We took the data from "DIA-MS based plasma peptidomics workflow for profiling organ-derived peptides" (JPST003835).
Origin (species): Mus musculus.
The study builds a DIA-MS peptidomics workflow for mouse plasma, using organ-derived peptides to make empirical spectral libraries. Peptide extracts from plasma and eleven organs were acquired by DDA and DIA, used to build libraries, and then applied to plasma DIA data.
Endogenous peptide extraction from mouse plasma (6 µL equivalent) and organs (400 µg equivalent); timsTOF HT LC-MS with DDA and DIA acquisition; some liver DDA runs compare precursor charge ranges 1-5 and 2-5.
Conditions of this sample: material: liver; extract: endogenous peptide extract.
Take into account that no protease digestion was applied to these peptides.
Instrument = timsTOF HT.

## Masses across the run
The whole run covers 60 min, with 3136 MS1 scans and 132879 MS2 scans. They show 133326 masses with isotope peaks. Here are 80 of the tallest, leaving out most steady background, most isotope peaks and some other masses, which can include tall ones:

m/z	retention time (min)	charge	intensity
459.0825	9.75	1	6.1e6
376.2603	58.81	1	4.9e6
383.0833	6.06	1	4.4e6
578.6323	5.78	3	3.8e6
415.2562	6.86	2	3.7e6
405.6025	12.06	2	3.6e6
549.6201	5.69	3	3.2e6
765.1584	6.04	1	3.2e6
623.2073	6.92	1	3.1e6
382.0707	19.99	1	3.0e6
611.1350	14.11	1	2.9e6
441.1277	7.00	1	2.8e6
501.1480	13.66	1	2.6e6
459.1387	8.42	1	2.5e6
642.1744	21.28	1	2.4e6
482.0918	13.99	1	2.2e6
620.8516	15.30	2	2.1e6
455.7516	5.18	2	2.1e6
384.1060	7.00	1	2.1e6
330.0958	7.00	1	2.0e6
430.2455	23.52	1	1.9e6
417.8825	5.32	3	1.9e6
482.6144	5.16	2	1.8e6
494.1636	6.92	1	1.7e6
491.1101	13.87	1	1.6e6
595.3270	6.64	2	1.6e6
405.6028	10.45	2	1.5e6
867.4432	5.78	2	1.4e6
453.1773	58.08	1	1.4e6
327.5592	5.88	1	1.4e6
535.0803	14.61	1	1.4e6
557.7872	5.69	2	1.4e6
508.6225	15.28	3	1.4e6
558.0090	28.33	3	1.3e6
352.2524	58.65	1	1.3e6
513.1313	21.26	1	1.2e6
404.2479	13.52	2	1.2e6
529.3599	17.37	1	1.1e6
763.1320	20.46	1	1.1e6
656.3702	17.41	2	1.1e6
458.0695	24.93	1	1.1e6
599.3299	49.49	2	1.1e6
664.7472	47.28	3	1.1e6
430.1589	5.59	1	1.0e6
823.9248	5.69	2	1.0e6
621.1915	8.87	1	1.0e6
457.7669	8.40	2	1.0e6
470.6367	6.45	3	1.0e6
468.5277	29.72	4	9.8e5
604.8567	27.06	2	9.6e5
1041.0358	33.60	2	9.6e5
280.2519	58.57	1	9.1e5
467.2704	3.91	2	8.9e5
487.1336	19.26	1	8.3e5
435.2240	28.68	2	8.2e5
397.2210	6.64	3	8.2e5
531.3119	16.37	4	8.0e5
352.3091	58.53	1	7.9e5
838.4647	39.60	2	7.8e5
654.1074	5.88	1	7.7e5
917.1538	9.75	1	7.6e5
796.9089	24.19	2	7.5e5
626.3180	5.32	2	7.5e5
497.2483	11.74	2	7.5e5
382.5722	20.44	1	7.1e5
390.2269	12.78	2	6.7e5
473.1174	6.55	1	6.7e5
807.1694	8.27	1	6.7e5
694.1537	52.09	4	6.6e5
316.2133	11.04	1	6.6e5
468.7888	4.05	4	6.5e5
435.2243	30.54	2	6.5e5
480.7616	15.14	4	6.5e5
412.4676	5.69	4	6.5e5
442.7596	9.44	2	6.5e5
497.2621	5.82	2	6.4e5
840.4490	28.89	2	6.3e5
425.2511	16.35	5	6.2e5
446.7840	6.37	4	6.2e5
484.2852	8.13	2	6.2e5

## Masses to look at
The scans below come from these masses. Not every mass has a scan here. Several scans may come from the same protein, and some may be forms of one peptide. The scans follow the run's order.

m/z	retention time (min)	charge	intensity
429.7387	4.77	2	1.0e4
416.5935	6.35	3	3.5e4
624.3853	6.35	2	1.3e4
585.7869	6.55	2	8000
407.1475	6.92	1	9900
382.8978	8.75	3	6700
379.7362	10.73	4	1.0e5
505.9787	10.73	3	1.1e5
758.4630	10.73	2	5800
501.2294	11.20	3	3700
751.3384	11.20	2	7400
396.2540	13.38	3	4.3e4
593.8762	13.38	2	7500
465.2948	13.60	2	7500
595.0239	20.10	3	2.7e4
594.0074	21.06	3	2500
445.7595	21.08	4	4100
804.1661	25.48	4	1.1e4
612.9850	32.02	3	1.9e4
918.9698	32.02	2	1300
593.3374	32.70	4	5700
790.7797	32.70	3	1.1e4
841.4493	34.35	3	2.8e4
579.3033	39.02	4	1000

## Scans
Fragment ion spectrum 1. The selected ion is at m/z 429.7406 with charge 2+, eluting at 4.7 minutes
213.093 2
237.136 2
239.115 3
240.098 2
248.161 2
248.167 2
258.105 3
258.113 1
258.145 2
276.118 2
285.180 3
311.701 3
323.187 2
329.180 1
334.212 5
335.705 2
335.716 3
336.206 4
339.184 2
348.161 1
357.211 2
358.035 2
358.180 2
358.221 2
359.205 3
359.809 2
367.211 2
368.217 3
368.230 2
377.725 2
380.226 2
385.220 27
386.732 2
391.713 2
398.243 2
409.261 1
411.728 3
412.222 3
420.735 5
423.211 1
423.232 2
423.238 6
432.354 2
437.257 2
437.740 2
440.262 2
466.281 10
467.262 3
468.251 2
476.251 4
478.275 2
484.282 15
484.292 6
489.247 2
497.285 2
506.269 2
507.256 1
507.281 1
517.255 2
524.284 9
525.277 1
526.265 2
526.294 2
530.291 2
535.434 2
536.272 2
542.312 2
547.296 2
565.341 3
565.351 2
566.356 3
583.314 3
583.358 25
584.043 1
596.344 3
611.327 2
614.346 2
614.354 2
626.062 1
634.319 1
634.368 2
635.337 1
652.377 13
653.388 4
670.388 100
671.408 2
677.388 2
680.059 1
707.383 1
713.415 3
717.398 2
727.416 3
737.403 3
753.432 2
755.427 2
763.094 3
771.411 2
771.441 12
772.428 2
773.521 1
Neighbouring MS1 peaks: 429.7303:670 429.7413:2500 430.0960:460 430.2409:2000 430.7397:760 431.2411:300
Labelled peaks:
248.161	y2 +TK
385.220	y3 +H
484.292	y4 +V
583.358	y5 +V
670.388	y6 +S
771.441	y7 +T
276.118	b3 +STS
367.211	y3-H2O
466.281	y4-H2O
467.262	y4-NH3
565.341	y5-H2O
652.377	y6-H2O
753.432	y7-H2O
258.105	b3-H2O
420.735	prec-H2O²⁺
237.136	int VH
239.115	int HT
336.206	int VVH
423.238	int SVVH
Peptide call: STSVVHTK
Match confidence: 99%
Protein: E3 ubiquitin-protein ligase RNF10 (Rnf10, Q3UIW5)

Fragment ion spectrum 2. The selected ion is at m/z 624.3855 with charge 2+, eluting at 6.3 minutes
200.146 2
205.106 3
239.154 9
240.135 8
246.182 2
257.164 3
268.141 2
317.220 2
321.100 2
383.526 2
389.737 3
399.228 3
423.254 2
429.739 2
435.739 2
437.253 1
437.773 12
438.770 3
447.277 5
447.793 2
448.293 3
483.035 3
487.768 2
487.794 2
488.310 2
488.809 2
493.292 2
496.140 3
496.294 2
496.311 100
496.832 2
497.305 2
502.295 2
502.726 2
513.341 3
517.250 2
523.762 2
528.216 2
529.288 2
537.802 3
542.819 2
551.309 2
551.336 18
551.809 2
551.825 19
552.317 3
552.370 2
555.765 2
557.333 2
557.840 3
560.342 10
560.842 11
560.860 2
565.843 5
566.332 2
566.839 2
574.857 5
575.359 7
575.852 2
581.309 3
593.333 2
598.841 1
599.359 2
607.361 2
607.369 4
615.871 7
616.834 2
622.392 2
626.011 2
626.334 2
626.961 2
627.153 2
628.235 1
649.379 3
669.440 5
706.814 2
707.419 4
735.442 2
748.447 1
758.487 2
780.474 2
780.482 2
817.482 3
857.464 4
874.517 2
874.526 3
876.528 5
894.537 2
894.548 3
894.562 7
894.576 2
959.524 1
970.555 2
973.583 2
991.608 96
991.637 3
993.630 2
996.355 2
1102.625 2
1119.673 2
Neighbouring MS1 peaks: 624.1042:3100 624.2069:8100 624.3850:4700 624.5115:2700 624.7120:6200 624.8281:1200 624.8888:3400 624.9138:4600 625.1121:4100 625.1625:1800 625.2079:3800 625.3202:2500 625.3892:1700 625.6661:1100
Labelled peaks:
246.182	y2 +KV
317.220	y3 +A
513.341	y5 +PV
669.440	y6 +R
894.548	y8 +PQ
991.608	y9 +P
496.311	y9²⁺
1119.673	y10 +Q
560.342	y10²⁺
257.164	b2 +KQ
565.843	b10²⁺
780.474	y7-NH3
487.794	y9-NH3²⁺
1102.625	y10-NH3
551.825	y10-NH3²⁺
239.154	b2-H2O
240.135	b2-NH3
493.292	b9-NH3²⁺
557.333	b10-NH3²⁺
615.871	prec-NH3²⁺
649.379	int PQRPVA
560.842	y10²⁺ iso1
Peptide call: KQPPQRPVAKV
Match confidence: 99%
Protein: Coiled-coil domain-containing protein 86 (Ccdc86, Q9JJ89)

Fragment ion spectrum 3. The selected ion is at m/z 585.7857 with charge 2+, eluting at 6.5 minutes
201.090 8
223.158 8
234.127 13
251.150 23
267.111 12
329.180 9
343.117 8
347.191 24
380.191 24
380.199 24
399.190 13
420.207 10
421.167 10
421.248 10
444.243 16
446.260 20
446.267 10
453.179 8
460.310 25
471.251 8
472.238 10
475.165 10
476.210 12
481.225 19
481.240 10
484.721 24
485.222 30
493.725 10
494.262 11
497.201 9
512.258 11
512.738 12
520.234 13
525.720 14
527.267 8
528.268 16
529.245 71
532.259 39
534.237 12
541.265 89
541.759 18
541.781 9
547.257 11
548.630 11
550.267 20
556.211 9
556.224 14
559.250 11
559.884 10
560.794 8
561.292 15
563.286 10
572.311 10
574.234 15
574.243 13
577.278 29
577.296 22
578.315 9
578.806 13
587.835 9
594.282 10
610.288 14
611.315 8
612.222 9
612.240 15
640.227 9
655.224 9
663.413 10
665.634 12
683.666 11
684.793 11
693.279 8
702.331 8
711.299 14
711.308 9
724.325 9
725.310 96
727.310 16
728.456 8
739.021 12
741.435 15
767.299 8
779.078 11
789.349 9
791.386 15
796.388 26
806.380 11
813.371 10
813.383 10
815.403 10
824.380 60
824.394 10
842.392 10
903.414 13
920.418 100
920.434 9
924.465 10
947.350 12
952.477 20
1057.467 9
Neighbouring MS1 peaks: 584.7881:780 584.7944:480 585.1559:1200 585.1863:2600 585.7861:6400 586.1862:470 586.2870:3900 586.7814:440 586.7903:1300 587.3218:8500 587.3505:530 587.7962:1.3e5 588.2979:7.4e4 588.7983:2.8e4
Labelled peaks:
347.191	y3 +KEA
446.260	y4 +V
561.292	y5 +D
791.386	y7 +TE
920.418	y8 +E
1057.467	y9 +H
529.245	y9²⁺
251.150	b2 +LH
380.191	b3 +E
481.240	b4 +T
610.288	b5 +E
725.310	b6 +D
824.380	b7 +V
952.477	b8 +K
541.265	b9²⁺ +E
201.090	y2-H2O
329.180	y3-H2O
520.234	y9-H2O²⁺
806.380	b7-H2O
532.259	b9-H2O²⁺
223.158	a2
796.388	a7
577.278	prec-NH3²⁺
267.111	int HE
472.238	int EDVK
475.165	int ETED
497.201	int HETE
Peptide call: LHETEDVKEA
Match confidence: 99%
Protein: Cytochrome b-c1 complex subunit 7 (Uqcrb, Q9D855)

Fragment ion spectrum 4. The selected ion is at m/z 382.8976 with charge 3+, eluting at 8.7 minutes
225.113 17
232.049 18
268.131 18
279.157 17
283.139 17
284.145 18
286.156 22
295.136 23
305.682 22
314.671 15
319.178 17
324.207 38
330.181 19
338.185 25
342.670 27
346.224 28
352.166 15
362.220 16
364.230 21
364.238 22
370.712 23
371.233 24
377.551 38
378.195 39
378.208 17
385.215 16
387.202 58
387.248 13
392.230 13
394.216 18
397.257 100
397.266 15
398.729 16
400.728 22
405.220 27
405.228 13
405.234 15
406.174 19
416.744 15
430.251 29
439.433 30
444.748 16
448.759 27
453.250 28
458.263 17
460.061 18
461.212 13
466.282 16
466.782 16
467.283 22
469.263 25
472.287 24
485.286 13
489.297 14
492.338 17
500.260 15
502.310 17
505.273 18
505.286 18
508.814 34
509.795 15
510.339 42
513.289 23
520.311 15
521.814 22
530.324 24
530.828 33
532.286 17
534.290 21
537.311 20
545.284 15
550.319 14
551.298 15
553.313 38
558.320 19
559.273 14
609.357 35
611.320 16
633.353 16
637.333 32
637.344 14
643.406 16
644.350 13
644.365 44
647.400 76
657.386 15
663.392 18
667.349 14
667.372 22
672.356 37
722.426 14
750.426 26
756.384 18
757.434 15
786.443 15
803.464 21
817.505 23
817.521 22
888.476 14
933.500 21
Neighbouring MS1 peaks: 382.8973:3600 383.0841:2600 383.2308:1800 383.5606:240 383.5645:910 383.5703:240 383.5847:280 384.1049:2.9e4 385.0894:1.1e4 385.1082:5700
Labelled peaks:
397.257	y3 +HLK
510.339	y4 +L
647.400	y5 +H
324.207	y5²⁺
817.505	y7 +GI
466.282	y8²⁺ +N
530.324	y9²⁺ +K
330.181	b3 +SKN
387.202	b4 +G
637.344	b6 +IH
319.178	b6²⁺
750.426	b7 +L
521.814	y9-NH3²⁺
364.238	int IHL
466.782	y8²⁺ iso1
Peptide call: SKNGIHLHLK
Match confidence: 99%
Protein: Cytochrome P450 4A12A (Cyp4a12a, Q91WL5) (or a close relative)

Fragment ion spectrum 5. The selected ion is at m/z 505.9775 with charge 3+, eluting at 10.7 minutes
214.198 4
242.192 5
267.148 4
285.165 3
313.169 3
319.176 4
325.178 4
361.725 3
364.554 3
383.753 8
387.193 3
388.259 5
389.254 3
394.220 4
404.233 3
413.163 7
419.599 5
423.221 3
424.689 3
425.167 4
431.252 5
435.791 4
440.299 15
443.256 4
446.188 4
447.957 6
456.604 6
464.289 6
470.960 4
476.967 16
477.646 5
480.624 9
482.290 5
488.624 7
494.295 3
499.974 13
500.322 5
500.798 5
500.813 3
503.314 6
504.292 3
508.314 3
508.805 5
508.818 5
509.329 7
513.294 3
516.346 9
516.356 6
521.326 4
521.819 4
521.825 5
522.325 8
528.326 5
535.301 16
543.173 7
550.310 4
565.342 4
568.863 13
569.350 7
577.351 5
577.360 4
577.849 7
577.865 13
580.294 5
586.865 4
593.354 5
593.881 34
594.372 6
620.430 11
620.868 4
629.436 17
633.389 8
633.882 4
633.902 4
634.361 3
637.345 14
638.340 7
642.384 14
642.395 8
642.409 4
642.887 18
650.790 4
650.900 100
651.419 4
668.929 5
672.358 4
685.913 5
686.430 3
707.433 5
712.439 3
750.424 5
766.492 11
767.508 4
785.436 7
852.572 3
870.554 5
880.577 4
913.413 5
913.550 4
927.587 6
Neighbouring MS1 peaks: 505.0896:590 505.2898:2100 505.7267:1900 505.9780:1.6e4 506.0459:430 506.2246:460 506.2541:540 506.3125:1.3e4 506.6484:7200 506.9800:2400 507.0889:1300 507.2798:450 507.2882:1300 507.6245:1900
Relative to scan 4, the neutral mass is about 369.24 Da heavier. Recurring here: scan 4's b4, b6, b6²⁺ and b7. Shifted by that mass, divided by the ion's charge: scan 4's y3 to 766.492 (y6 here), y5²⁺ to 508.818 (y8²⁺ here), y8²⁺ to 650.900 (y11²⁺ here).
Labelled peaks:
388.259	y3 +KLQ
516.346	y4 +K
629.436	y5 +L
766.492	y6 +H
383.753	y6²⁺
440.299	y7²⁺ +L
508.818	y8²⁺ +H
593.881	y10²⁺ +GI
650.900	y11²⁺ +N
476.967	y12³⁺ +K
387.193	b4
637.345	b6 +IH
319.176	b6²⁺
750.424	b7 +L
500.798	b9²⁺ +HL
642.384	y11-NH3²⁺
499.974	prec-H2O³⁺
642.887	y11-NH3²⁺ iso1
Peptide call: SKNGIHLHLKKLQ
Match confidence: 99%
Protein: Cytochrome P450 4A12A (Cyp4a12a, Q91WL5) (or a close relative)

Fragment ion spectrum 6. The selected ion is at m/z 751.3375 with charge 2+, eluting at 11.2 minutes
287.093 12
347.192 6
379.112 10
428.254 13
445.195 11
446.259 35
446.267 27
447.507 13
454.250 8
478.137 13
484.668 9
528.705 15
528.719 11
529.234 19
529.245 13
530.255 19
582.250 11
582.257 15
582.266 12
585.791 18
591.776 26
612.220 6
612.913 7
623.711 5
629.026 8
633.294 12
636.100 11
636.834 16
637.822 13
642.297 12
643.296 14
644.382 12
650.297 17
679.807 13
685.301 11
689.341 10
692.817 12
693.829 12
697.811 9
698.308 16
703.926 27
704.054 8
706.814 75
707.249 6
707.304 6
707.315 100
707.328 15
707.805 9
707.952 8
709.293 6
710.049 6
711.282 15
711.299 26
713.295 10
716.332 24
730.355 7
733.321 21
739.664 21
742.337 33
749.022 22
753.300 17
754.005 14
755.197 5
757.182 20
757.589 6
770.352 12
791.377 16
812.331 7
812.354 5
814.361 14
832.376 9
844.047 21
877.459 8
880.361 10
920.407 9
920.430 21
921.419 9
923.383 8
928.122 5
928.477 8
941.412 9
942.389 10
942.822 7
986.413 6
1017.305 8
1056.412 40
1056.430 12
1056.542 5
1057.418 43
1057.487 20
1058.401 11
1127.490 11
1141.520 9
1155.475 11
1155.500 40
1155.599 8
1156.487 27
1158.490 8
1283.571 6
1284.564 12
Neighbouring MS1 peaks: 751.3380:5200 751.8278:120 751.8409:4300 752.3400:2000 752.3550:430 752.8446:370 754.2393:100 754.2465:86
Compared with scan 3, the neutral mass is about 331.10 Da heavier. Shared peaks include that scan's y3, y4, y7, y8, y9 and y9²⁺. Moved by the same mass: scan 3's b2 to 582.250 (b5 here), b3 to 711.299 (b6 here), b4 to 812.331 (b7 here), b6 to 1056.412 (b9 here), b7 to 1155.475 (b10 here).
Labelled peaks:
347.192	y3 +KEA
446.259	y4 +V
791.377	y7 +TED
920.430	y8 +E
1057.487	y9 +H
529.245	y9²⁺
585.791	y10²⁺ +L
693.829	y12²⁺ +DT
445.195	b4
582.250	b5 +H
711.299	b6 +E
812.331	b7 +T
1056.412	b9 +ED
528.705	b9²⁺
1155.475	b10 +V
1283.571	b11 +K
642.297	b11²⁺
706.814	b12²⁺ +E
428.254	y4-H2O
685.301	y12-NH3²⁺
923.383	b8-H2O
633.294	b11-H2O²⁺
697.811	b12-H2O²⁺
698.308	b12-NH3²⁺
1127.490	a10
742.337	prec-H2O²⁺
707.315	b12²⁺ iso1
1057.418	b9 iso1
Peptide call: DDTLHETEDVKEA
Match confidence: 98%
Protein: Cytochrome b-c1 complex subunit 7 (Uqcrb, Q9D855)

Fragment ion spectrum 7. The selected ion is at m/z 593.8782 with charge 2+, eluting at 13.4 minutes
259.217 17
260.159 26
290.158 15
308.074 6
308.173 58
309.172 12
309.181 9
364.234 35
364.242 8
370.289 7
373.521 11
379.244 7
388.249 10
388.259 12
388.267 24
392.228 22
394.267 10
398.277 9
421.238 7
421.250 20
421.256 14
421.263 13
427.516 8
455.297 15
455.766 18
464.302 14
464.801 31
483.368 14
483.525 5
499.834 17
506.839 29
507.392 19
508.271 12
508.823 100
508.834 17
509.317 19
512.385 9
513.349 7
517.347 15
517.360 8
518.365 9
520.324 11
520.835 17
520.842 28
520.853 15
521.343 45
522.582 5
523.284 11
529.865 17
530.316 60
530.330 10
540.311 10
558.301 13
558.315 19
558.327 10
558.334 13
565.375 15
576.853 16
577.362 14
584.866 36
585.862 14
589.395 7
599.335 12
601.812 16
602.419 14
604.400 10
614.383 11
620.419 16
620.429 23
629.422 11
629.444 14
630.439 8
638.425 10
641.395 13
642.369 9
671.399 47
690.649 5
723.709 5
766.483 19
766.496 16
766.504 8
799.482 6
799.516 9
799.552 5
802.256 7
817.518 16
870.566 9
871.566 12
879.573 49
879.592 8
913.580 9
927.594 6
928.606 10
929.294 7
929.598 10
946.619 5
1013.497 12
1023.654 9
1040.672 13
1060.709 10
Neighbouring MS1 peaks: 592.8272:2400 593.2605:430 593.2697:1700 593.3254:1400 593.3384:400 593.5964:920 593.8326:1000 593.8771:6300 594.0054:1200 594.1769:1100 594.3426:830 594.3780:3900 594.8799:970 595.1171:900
Compared with scan 5, this peptide measures about 329.17 Da lighter. The peaks in common include scan 5's y3, y5, y6 and y8²⁺. Moved by the same mass: scan 5's b6 to 308.173 (b3 here), b7 to 421.256 (b4 here).
Labelled peaks:
260.159	y2 +LQ
388.259	y3 +K
629.444	y5 +LK
766.496	y6 +H
879.573	y7 +L
508.823	y8²⁺ +H
565.375	y9²⁺ +I
308.173	b3 +GIH
421.256	b4 +L
558.315	b5 +H
671.399	b6 +L
799.482	b7 +K
927.594	b8 +K
464.302	b8²⁺
1040.672	b9 +L
520.842	b9²⁺
290.158	b3-H2O
540.311	b5-H2O
455.297	b8-H2O²⁺
1023.654	b9-NH3
584.866	prec-H2O²⁺
364.234	int IHL
379.244	int HLK
483.368	int LKKL
Peptide call: GIHLHLKKLQ
Match confidence: 99%
Protein: Cytochrome P450 4A12A (Cyp4a12a, Q91WL5) (or a close relative)

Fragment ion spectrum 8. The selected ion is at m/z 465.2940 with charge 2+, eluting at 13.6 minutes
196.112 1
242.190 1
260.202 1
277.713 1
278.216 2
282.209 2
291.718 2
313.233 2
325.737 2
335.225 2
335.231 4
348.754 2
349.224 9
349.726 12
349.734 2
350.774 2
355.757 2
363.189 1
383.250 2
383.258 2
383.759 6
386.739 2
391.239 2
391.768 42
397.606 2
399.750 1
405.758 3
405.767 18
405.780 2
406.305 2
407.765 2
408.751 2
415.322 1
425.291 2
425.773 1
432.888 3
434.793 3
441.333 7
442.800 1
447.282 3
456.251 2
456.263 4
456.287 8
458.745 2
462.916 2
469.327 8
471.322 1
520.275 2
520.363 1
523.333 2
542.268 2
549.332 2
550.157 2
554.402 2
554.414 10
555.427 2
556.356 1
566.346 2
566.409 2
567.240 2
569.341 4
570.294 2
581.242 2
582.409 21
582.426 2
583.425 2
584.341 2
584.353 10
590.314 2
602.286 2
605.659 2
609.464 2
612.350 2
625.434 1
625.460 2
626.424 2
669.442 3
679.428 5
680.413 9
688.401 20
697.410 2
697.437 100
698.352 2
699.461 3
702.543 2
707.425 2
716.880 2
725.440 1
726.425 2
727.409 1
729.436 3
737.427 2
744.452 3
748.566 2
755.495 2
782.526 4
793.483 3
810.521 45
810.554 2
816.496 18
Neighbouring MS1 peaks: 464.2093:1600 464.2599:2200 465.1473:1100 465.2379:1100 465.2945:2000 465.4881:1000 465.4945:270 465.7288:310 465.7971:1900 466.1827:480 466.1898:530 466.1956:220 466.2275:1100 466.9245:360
Labelled peaks:
688.401	y6
816.496	y7 +K
408.751	y7²⁺
242.190	b2 +IK
469.327	b4 +RA
582.409	b5 +L
697.437	b6 +D
349.224	b6²⁺
810.521	b7 +L
405.767	b7²⁺
399.750	y7-H2O²⁺
679.428	b6-H2O
680.413	b6-NH3
793.483	b7-NH3
441.333	a4
554.414	a5
669.442	a6
782.526	a7
456.287	prec-H2O²⁺
Peptide call: IKRALDLT
Match confidence: 99%
Protein: Cytochrome b-c1 complex subunit 7 (Uqcrb, Q9D855)

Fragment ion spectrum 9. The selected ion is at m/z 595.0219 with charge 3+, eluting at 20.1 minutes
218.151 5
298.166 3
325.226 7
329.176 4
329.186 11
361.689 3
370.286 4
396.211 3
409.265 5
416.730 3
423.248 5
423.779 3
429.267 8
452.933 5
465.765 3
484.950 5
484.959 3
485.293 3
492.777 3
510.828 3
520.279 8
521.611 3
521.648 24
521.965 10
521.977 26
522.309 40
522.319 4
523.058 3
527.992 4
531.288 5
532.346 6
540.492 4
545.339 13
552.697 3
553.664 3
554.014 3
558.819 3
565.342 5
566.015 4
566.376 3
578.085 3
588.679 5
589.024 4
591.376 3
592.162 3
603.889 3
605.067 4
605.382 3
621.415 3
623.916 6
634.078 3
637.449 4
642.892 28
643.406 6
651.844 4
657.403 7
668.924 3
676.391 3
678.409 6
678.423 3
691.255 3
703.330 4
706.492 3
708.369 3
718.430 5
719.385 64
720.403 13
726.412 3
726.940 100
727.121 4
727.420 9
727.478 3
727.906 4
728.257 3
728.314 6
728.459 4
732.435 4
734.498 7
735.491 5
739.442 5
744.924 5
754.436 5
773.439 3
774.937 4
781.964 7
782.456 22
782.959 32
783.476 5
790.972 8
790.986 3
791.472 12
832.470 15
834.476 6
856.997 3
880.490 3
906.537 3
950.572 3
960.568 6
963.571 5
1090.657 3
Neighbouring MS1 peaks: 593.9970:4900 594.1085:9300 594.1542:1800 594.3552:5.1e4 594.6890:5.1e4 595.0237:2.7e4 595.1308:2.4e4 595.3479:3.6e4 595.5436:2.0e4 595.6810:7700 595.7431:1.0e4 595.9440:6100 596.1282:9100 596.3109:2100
Labelled peaks:
718.430	y12²⁺
719.385	b6
832.470	b7 +L
416.730	b7²⁺
960.568	b8 +K
726.412	b12²⁺
782.959	b13²⁺ +I
589.024	prec-H2O³⁺
Peptide call: YALQRSLKKIYSILS
Match confidence: 90%
Protein: Olfactory receptor (Or8k3b, Q7TR63)

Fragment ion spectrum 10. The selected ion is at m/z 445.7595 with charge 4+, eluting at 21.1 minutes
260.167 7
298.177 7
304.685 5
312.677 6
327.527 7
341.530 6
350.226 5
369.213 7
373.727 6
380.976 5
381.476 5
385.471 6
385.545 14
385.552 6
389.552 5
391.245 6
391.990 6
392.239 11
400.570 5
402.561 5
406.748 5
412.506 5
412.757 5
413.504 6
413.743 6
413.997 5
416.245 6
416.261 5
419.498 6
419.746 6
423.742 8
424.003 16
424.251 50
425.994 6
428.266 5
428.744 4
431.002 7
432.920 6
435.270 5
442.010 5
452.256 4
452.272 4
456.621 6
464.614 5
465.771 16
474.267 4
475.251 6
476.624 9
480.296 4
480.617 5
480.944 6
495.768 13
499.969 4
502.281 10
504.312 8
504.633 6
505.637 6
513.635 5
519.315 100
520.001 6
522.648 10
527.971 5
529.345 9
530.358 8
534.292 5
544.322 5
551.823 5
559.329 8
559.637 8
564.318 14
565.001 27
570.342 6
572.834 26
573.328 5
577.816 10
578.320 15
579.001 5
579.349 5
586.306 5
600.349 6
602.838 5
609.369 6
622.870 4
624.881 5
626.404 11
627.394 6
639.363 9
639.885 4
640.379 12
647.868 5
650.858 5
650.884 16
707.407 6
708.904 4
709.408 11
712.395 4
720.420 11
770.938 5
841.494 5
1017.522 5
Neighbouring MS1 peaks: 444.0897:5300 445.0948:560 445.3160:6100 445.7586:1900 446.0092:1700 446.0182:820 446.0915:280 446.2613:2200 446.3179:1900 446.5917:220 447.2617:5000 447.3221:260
Labelled peaks:
416.261	y3 +RLQ
529.345	y4 +L
626.404	y5 +P
544.322	y9²⁺
572.834	y10²⁺ +G
650.884	y12²⁺ +GV
519.315	y14³⁺ +VR
565.001	y15³⁺ +H
424.003	y15⁴⁺
577.816	b11²⁺
385.545	b11³⁺
609.369	y5-NH3
564.318	y10-NH3²⁺
720.420	y13-NH3²⁺
495.768	b10-NH3²⁺
Peptide call: SHVRGVGTRGFPLRLQ
Match confidence: 99%
Protein: Multifunctional methyltransferase subunit TRM112-like protein (Trmt112, Q9DCG9)

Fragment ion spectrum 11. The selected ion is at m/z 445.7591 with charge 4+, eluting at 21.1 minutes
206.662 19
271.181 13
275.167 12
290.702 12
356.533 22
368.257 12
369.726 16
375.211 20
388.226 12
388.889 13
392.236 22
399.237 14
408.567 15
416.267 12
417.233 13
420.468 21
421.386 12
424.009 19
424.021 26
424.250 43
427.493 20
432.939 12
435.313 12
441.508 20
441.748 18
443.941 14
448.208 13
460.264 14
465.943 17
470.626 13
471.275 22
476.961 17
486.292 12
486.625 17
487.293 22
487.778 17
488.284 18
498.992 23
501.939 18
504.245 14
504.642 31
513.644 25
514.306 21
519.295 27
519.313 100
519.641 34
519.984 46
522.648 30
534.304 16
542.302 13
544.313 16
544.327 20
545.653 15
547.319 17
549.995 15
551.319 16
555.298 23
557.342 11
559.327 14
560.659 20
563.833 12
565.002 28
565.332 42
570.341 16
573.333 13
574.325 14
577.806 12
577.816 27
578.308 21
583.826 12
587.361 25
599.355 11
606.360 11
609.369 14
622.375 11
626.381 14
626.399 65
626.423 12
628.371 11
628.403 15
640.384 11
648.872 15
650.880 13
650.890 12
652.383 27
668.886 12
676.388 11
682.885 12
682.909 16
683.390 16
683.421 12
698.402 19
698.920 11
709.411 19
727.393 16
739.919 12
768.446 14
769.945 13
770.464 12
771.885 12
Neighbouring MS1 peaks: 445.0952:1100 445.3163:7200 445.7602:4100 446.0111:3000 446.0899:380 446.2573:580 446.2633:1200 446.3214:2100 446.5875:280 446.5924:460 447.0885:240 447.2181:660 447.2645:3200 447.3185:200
The same precursor as scan 10 and at about the same time. The peaks in common include that scan's b11²⁺, y3, y5, y9²⁺, y12²⁺, y14³⁺ and y15³⁺.
Labelled peaks:
416.267	y3 +RLQ
626.399	y5 +PL
544.327	y9²⁺
622.375	y11²⁺ +VG
650.880	y12²⁺ +G
486.292	y13³⁺ +R
519.313	y14³⁺ +V
565.002	y15³⁺ +H
577.816	b11²⁺
682.885	b13²⁺ +PL
399.237	y3-NH3
609.369	y5-NH3
563.833	y10-H2O²⁺
769.945	y14-NH3²⁺
441.508	prec-NH3⁴⁺
486.625	y13³⁺ iso1
565.332	y15³⁺ iso1
683.390	b13²⁺ iso1
Peptide call: SHVRGVGTRGFPLRLQ
Match confidence: 99%
Protein: Multifunctional methyltransferase subunit TRM112-like protein (Trmt112, Q9DCG9)

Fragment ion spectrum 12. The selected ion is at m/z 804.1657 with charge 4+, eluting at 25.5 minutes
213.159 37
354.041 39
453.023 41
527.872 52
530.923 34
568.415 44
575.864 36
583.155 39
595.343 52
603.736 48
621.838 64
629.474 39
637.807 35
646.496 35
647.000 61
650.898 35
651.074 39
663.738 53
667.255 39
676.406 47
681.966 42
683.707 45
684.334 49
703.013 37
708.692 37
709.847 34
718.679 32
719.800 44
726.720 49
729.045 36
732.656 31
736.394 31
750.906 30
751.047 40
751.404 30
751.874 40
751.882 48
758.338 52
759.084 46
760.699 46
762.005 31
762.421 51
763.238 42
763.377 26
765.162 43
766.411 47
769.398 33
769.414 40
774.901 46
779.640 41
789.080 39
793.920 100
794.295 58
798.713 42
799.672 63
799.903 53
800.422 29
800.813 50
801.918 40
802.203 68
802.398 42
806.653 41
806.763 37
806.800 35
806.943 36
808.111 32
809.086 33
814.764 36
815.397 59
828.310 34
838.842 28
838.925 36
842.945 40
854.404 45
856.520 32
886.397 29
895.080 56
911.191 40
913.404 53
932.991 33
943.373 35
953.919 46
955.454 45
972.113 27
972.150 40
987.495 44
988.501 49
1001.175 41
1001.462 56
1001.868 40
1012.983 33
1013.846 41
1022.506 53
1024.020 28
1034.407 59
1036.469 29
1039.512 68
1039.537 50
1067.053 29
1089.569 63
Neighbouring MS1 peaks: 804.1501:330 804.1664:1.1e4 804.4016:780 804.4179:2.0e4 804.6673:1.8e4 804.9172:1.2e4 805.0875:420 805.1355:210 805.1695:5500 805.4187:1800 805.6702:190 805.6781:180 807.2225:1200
Labelled peaks: -
Peptide call: unknown

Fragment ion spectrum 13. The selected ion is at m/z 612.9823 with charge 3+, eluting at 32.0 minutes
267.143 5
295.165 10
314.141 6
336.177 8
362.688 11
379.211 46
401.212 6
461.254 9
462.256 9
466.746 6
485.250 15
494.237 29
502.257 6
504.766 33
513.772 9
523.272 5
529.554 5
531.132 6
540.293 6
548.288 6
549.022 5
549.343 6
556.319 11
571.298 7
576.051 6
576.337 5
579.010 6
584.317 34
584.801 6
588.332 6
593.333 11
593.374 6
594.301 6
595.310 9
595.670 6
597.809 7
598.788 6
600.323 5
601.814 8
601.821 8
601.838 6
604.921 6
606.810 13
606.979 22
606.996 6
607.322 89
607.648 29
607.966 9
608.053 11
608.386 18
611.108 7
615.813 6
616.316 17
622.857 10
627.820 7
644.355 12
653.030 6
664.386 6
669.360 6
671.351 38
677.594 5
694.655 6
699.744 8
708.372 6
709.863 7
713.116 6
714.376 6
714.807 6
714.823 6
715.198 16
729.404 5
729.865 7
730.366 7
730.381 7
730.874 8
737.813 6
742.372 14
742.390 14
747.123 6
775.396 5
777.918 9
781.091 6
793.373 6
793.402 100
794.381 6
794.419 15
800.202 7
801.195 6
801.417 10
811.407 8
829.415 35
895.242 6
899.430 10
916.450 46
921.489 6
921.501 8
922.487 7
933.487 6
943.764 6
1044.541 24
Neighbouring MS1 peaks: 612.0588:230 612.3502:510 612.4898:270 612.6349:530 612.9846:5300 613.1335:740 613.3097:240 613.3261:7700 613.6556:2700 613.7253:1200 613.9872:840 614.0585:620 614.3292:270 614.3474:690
Labelled peaks:
379.211	y3 +GFR
494.237	y4 +D
607.322	y5 +L
793.402	y6 +W
921.489	y7 +K
461.254	y7²⁺
504.766	y8²⁺ +S
548.288	y9²⁺ +S
485.250	b5
584.317	b6 +V
671.351	b7 +S
336.177	b7²⁺
742.390	b8 +A
829.415	b9 +S
916.450	b10 +S
1044.541	b11 +K
615.813	b12²⁺ +W
729.865	b14²⁺ +LD
775.396	y6-H2O
362.688	b8-H2O²⁺
811.407	b9-H2O
899.430	b10-NH3
513.772	b11-H2O²⁺
606.810	b12-H2O²⁺
556.319	a6
606.979	prec-H2O³⁺
730.366	b14²⁺ iso1
730.874	b14²⁺ iso2
Peptide call: (+42.01)-AGRSAVSASSKWLDGFR
Match confidence: 99%
Protein: Cytochrome b-c1 complex subunit 7 (Uqcrb, Q9D855)

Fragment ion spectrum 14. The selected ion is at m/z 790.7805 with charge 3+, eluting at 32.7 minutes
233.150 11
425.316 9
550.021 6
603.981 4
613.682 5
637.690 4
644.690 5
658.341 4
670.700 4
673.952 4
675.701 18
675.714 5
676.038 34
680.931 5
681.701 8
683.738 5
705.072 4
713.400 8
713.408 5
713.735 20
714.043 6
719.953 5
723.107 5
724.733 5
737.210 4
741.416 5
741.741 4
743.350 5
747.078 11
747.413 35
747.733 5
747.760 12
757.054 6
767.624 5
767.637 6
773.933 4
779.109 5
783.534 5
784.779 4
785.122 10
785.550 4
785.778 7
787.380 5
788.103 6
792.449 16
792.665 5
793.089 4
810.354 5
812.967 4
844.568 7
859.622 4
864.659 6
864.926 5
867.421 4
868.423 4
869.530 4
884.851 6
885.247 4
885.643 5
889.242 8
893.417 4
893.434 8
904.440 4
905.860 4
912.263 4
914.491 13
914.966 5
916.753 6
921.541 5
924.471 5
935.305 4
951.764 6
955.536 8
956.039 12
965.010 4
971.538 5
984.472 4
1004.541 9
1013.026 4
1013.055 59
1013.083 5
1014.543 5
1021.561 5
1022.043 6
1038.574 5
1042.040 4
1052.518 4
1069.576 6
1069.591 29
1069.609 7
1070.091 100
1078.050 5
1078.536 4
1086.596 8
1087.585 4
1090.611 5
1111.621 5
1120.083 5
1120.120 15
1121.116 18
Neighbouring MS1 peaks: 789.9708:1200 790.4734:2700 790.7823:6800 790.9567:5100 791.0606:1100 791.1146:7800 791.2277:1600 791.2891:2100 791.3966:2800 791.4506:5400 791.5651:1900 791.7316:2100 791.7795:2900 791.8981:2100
Labelled peaks:
233.150	y2 +TI
867.421	y15²⁺
1086.596	y19²⁺
724.733	y19³⁺
425.316	b4
955.536	b17²⁺
1013.055	b18²⁺ +D
1069.591	b19²⁺ +I
1120.120	b20²⁺ +T
904.440	y9-NH3
914.966	y16-H2O²⁺
965.010	y17-NH3²⁺
1004.541	b18-NH3²⁺
1111.621	b20-NH3²⁺
784.779	prec-H2O³⁺
956.039	b17²⁺ iso1
Peptide call: VVLLVINHKYRNSSNTADITI
Match confidence: 90%
Protein: Cell cycle control protein 50A (Tmem30a, Q8VEK0)

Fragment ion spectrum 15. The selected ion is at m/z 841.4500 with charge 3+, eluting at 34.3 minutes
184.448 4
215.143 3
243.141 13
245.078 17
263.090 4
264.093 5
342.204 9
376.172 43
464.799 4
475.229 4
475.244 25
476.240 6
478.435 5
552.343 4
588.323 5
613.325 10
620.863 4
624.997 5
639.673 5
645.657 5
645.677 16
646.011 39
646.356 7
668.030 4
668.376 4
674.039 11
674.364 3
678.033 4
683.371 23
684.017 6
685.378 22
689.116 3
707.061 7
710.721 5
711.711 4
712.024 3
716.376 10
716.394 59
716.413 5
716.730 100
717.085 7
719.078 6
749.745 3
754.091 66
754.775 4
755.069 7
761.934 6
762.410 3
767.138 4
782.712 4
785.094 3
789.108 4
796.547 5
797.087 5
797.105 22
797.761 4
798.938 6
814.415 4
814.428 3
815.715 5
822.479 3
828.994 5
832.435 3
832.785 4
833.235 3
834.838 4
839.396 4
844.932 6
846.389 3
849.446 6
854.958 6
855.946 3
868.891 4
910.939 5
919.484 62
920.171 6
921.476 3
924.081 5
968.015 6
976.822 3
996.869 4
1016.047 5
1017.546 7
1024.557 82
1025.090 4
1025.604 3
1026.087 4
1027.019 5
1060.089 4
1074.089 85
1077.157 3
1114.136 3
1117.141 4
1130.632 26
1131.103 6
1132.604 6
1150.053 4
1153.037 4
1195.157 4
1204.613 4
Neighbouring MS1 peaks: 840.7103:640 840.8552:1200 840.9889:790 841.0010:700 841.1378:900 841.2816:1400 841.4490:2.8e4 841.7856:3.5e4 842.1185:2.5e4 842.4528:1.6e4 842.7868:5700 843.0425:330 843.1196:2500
Labelled peaks:
263.090	y2 +ED
376.172	y3 +L
475.244	y4 +V
588.323	y5 +I
685.378	y6 +P
814.415	y7 +E
668.376	b13²⁺
854.958	b17²⁺
919.484	b18²⁺ +E
968.015	b19²⁺ +P
1024.557	b20²⁺ +I
1074.089	b21²⁺ +V
1130.632	b22²⁺ +L
1195.157	b23²⁺ +E
245.078	y2-H2O
1016.047	b20-NH3²⁺
342.204	int VLE
552.343	int PIVLE
Peptide call: VRPPVPLPASSHPASTNEPIVLED
Match confidence: 90%
Protein: Metastasis-associated protein MTA2 (Mta2, Q9R190)

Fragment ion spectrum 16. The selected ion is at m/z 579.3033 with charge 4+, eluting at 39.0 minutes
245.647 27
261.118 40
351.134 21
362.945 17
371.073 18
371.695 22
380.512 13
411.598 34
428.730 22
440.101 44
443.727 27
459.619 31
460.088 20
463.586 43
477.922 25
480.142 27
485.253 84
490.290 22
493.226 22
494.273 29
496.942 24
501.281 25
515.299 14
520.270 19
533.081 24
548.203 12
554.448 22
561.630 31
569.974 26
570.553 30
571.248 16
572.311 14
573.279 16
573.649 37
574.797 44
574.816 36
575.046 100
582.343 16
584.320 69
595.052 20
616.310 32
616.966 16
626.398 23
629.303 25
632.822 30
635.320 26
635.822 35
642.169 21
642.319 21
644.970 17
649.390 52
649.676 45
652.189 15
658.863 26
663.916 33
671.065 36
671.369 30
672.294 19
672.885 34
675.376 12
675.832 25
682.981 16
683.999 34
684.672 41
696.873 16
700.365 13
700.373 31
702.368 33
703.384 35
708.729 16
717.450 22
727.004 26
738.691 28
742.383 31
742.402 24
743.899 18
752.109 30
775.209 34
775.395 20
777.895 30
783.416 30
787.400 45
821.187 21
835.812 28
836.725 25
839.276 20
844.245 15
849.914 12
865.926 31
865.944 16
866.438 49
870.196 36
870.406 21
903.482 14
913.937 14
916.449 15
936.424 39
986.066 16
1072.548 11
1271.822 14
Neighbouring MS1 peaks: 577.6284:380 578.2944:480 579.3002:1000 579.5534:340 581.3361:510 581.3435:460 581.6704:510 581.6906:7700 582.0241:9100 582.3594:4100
Compared with scan 13, this peptide measures about 477.26 Da heavier. Shared peaks include scan 13's b5, b6, b8 and b10.
Labelled peaks:
428.730	y6²⁺
635.822	y9²⁺ +WLD
865.944	y14²⁺
1072.548	y18²⁺
485.253	b5
584.320	b6 +V
742.383	b8 +SA
371.695	b8²⁺
916.449	b10 +SS
649.676	b18³⁺
635.320	y4-NH3
777.895	y12-H2O²⁺
574.797	prec-H2O⁴⁺
575.046	prec-NH3⁴⁺
515.299	int SKWL
Peptide call: (+42.01)-AGRSAVSASSKWLDGFRKWY
Match confidence: 90%
Protein: Cytochrome b-c1 complex subunit 7 (Uqcrb, Q9D855)

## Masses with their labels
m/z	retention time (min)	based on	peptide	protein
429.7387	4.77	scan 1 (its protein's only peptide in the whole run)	STSVVHTK	Rnf10 (rests on one peptide)
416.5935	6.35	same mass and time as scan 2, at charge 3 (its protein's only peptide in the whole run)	KQPPQRPVAKV	Ccdc86 (rests on one peptide)
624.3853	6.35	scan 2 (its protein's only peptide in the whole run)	KQPPQRPVAKV	Ccdc86 (rests on one peptide)
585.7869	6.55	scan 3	LHETEDVKEA	Uqcrb
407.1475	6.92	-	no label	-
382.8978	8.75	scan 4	SKNGIHLHLK	Cyp4a12a (or a close relative)
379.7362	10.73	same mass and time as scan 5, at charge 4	SKNGIHLHLKKLQ	Cyp4a12a (or a close relative)
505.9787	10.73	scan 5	SKNGIHLHLKKLQ	Cyp4a12a (or a close relative)
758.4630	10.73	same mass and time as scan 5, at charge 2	SKNGIHLHLKKLQ	Cyp4a12a (or a close relative)
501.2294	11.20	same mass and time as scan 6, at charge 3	DDTLHETEDVKEA	Uqcrb
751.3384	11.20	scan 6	DDTLHETEDVKEA	Uqcrb
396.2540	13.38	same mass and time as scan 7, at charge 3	GIHLHLKKLQ	Cyp4a12a (or a close relative)
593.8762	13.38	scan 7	GIHLHLKKLQ	Cyp4a12a (or a close relative)
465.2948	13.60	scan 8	IKRALDLT	Uqcrb
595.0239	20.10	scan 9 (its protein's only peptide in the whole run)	YALQRSLKKIYSILS	Or8k3b (rests on one peptide)
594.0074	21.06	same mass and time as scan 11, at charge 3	SHVRGVGTRGFPLRLQ	Trmt112
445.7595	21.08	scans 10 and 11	SHVRGVGTRGFPLRLQ	Trmt112
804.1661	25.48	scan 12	no label	-
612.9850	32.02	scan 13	(+42.01)-AGRSAVSASSKWLDGFR	Uqcrb
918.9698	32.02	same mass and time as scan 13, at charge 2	(+42.01)-AGRSAVSASSKWLDGFR	Uqcrb
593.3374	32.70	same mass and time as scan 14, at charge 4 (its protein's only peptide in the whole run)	VVLLVINHKYRNSSNTADITI	Tmem30a (rests on one peptide)
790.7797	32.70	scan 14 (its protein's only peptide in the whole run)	VVLLVINHKYRNSSNTADITI	Tmem30a (rests on one peptide)
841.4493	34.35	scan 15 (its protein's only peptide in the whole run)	VRPPVPLPASSHPASTNEPIVLED	Mta2 (rests on one peptide)
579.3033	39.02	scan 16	(+42.01)-AGRSAVSASSKWLDGFRKWY	Uqcrb

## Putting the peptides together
- Scans 3, 6, 8, 13 and 16: 5 peptides of Cytochrome b-c1 complex subunit 7 (Uqcrb, Q9D855). These scans cover residues 2-21, 35-47 and 63-70 of its 111 residues.
- Scans 4, 5 and 7: 3 peptides of Cytochrome P450 4A12A (Cyp4a12a, Q91WL5). These scans cover residues 496-508 of its 508 residues. Each could also come from a close relative.